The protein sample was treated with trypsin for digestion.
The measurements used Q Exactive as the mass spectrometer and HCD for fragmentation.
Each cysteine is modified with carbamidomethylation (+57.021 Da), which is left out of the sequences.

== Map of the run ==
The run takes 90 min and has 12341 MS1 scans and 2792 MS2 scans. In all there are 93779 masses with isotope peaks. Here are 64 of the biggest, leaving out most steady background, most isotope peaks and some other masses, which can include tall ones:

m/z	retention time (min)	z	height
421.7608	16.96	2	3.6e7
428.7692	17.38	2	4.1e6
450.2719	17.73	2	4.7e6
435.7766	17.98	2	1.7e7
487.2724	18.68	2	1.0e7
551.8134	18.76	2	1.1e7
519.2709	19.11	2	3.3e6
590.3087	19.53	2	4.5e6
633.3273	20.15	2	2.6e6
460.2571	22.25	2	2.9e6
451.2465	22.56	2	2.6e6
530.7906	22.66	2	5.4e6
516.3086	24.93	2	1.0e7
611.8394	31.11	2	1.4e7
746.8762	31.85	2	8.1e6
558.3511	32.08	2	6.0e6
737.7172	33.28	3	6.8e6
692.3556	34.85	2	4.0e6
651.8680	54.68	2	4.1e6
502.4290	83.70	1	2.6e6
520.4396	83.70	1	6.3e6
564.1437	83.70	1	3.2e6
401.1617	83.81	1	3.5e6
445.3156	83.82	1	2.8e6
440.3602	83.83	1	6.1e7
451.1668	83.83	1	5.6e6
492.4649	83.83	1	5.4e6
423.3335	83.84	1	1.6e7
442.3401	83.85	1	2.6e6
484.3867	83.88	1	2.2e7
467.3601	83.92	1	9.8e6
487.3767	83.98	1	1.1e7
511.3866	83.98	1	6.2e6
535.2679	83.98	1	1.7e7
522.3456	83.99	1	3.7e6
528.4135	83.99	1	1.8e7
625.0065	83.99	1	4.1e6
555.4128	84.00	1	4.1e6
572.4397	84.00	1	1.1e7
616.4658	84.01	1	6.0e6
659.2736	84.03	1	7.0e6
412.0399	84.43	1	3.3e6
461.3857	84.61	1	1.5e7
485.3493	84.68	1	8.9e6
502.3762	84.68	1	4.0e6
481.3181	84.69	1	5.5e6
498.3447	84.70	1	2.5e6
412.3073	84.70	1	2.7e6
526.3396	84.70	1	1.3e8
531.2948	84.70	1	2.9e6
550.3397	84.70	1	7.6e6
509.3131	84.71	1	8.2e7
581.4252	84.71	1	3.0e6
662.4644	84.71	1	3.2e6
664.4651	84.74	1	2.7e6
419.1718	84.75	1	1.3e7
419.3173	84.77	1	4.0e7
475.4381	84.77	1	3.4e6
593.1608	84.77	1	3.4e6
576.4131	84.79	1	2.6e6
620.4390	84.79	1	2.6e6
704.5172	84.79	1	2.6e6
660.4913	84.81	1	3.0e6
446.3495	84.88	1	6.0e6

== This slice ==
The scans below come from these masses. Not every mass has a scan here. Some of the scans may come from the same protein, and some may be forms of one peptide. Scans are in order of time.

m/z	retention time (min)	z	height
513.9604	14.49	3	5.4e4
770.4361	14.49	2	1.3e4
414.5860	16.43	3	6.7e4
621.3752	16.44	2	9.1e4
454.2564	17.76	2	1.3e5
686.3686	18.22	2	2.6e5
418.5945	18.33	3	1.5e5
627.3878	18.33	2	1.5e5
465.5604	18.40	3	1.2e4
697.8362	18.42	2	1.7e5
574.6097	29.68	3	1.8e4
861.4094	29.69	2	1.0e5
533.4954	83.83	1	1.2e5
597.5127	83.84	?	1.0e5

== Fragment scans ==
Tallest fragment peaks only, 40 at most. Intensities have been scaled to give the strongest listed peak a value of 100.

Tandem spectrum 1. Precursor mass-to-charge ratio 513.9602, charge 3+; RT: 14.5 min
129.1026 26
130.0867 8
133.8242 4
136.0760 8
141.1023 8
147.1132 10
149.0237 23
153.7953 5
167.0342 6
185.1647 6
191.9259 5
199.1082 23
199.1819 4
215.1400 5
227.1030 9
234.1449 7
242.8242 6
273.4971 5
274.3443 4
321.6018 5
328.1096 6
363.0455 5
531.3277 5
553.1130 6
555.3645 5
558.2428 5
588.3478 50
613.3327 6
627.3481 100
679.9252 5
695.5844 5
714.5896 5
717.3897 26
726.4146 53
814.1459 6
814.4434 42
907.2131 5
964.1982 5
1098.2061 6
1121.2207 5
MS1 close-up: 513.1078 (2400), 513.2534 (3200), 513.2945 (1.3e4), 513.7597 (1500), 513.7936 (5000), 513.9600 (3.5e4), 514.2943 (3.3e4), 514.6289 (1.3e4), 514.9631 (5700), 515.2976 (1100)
Ion assignments:
129.1026  y_1-H2O
130.0867  y_1-NH3
147.1132  y_1
199.1082  internal-PE-CO
199.1819  a_2
227.1030  internal-PE
531.3277  y_4
588.3478  y_5
627.3481  b_5
717.3897  y_6
726.4146  b_6
814.4434  y_7
Potential peptides:
  ILREDVPEGLRDK [0.99]

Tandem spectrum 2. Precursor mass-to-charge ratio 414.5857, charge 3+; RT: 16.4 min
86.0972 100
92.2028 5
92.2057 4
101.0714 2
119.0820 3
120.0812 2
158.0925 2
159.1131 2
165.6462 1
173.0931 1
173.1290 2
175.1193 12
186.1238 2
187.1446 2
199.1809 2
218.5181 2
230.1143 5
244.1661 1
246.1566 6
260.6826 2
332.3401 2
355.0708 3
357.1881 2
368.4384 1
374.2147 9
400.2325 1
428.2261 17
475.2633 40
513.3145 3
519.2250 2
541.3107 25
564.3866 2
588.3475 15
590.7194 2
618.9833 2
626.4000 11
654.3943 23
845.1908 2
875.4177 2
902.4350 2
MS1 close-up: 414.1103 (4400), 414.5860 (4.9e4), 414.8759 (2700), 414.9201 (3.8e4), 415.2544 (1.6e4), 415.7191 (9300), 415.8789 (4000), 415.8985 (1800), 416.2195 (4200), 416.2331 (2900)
Ion assignments:
86.0972  imm(L/I)
101.0714  imm(Q)
158.0925  y_1-NH3
175.1193  y_1
230.1143  internal-TQ
246.1566  y_2
357.1881  y_3-NH3
374.2147  y_3
400.2325  a_4
428.2261  b_4
475.2633  y_4
513.3145  a_5
541.3107  b_5
588.3475  y_5
626.4000  a_6
654.3943  b_6
Potential peptides:
  ARAELLITQAR [0.99]

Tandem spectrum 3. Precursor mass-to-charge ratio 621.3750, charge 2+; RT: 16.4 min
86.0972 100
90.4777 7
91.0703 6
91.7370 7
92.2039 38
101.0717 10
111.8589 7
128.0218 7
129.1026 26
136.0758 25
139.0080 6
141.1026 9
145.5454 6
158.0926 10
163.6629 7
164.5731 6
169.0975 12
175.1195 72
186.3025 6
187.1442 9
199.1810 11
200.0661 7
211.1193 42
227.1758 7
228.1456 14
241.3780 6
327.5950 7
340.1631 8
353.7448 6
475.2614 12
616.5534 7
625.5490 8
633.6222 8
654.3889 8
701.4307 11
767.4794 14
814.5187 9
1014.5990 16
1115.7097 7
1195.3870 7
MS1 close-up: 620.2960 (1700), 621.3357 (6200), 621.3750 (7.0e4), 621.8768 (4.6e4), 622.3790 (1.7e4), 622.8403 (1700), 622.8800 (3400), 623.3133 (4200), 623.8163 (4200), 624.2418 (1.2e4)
The same neutral mass as scan 2, in a different charge state and at about the same time. Recurring here: that scan's b_6, y_1 and y_4.
Ion assignments:
86.0972  imm(L/I)
101.0717  imm(Q)
158.0926  y_1-NH3
175.1195  y_1
199.1810  internal-LL-CO
211.1193  b_2-NH3
227.1758  internal-LL
228.1456  b_2
475.2614  y_4
654.3889  b_6
701.4307  y_6
767.4794  b_7
814.5187  y_7
1014.5990  y_9
Potential peptides:
  ARAELLITQAR [0.99]

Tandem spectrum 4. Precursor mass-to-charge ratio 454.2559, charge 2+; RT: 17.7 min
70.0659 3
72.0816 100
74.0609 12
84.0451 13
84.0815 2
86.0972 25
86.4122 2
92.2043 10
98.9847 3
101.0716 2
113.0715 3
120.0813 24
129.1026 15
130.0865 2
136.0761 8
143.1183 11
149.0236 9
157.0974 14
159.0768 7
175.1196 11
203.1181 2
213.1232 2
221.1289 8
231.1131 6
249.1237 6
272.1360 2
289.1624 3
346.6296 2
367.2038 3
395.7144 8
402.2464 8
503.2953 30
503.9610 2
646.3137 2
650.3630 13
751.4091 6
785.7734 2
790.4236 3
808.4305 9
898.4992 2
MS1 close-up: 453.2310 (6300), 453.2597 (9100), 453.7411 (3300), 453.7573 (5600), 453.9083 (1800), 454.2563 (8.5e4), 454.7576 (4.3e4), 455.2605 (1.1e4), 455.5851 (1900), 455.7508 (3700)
Ion assignments:
72.0816  imm(V)
74.0609  imm(T)
86.0972  imm(L/I)
120.0813  imm(F)
129.1026  a_2
157.0974  b_2
159.0768  internal-GT
175.1196  y_1
221.1289  internal-TF-CO
231.1131  internal-TF-H2O
249.1237  internal-TF
272.1360  y_2-NH3
289.1624  y_2
367.2038  y_6-H2O++
395.7144  y_7-H2O++
402.2464  y_3
503.2953  y_4
650.3630  y_5
751.4091  y_6
790.4236  y_7-H2O
808.4305  y_7
Potential peptides:
  VGTFTLNR [0.99]

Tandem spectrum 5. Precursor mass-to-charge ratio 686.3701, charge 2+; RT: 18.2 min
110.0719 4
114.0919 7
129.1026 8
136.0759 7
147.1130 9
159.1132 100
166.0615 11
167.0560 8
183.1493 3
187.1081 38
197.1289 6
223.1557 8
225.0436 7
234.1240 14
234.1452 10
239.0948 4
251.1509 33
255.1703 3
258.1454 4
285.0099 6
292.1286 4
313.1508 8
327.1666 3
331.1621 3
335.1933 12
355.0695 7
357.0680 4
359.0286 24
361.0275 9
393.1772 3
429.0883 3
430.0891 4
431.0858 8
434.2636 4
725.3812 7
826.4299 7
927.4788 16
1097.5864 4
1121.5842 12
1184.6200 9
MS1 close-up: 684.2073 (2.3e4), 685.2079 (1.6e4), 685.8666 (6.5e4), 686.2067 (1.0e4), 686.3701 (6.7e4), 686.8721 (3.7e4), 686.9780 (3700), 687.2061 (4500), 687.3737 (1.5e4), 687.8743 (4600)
Ion assignments:
129.1026  y_1-H2O
136.0759  imm(Y)
147.1130  y_1
159.1132  a_2
187.1081  b_2
234.1452  y_2
258.1454  internal-SGL
292.1286  internal-YQ
313.1508  b_4-H2O
331.1621  b_4
335.1933  y_3
393.1772  internal-TYQ
434.2636  y_4
725.3812  y_6
826.4299  y_7
927.4788  y_8
1097.5864  y_10
1184.6200  y_11
Potential peptides:
  SVSGLTTYQVTSK at M+1 [0.99]

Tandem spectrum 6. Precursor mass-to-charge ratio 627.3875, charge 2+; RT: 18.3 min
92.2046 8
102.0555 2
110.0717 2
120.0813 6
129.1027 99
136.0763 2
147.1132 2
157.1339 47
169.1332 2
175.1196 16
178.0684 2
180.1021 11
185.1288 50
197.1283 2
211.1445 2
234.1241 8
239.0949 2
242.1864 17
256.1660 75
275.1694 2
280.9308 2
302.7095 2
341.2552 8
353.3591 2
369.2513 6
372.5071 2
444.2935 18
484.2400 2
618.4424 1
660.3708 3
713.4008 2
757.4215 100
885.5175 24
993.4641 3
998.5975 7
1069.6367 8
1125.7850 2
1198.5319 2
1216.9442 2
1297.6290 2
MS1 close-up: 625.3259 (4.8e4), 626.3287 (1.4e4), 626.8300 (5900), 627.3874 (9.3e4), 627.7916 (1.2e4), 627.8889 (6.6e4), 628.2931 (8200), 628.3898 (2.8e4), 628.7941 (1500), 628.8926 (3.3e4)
Ion assignments:
157.1339  a_2
175.1196  y_1
185.1288  b_2
242.1864  internal-LK
256.1660  b_3
341.2552  a_4
369.2513  b_4
444.2935  y_4
484.2400  internal-PTDGI
660.3708  y_6
757.4215  y_7
885.5175  y_8
998.5975  y_9
1069.6367  y_10
Potential peptides:
  AIALKPTDGIVR [0.99]

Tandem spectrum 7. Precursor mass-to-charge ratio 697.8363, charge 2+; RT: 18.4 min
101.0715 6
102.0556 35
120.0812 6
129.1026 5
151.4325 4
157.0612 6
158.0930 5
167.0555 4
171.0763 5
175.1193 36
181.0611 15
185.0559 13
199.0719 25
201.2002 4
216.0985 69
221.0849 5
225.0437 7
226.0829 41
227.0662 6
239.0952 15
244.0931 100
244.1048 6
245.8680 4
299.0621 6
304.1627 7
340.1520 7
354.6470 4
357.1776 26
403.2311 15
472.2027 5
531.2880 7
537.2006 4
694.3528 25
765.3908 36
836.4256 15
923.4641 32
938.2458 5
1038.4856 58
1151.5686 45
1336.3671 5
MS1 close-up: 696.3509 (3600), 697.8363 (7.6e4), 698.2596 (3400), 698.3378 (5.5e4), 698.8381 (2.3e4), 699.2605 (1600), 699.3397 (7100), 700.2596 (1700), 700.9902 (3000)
Ion assignments:
101.0715  imm(Q)
102.0556  imm(E)
158.0930  y_1-NH3
175.1193  y_1
216.0985  a_2
226.0829  b_2-H2O
227.0662  b_2-NH3
244.0931  b_2
304.1627  y_2
340.1520  b_3-NH3
357.1776  b_3
403.2311  y_3
472.2027  b_4
531.2880  y_4
694.3528  y_5
765.3908  y_6
836.4256  y_7
923.4641  y_8
1038.4856  y_9
1151.5686  y_10
Potential peptides:
  NELDSAAYQVER [0.99]

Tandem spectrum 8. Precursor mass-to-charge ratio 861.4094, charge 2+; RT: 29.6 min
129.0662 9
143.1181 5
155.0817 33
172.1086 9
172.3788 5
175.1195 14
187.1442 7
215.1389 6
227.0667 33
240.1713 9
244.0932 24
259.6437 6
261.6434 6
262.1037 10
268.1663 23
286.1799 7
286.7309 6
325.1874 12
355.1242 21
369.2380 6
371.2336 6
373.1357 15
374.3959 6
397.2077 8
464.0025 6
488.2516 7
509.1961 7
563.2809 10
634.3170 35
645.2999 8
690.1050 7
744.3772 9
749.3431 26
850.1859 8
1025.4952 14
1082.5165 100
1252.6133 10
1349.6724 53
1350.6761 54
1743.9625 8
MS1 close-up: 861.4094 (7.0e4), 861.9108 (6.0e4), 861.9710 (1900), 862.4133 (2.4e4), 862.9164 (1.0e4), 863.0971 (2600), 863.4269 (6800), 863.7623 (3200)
Ion assignments:
155.0817  internal-PG
175.1195  y_1
227.0667  b_2-H2O
244.0932  internal-DQ
268.1663  internal-PGL
325.1874  internal-PGLG
355.1242  b_3-H2O
373.1357  b_3
488.2516  internal-PGLGY
509.1961  b_5-H2O
634.3170  y_6
749.3431  y_7
1025.4952  y_9
1082.5165  y_10
1252.6133  y_12
1349.6724  y_13
1350.6761  y_13 isotope
Potential peptides:
  EDQPGLGYLDVTSGDR [0.90]

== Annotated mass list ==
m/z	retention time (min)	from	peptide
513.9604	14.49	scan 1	ILREDVPEGLRDK
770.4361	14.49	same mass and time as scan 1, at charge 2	ILREDVPEGLRDK
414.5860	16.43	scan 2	ARAELLITQAR
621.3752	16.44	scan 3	ARAELLITQAR
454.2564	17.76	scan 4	VGTFTLNR
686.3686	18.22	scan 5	SVSGLTTYQVTSK at M+1
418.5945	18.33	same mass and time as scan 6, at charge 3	AIALKPTDGIVR
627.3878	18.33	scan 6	AIALKPTDGIVR
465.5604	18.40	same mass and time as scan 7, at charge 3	NELDSAAYQVER
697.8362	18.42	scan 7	NELDSAAYQVER
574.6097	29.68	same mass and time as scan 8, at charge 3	EDQPGLGYLDVTSGDR
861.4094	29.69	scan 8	EDQPGLGYLDVTSGDR
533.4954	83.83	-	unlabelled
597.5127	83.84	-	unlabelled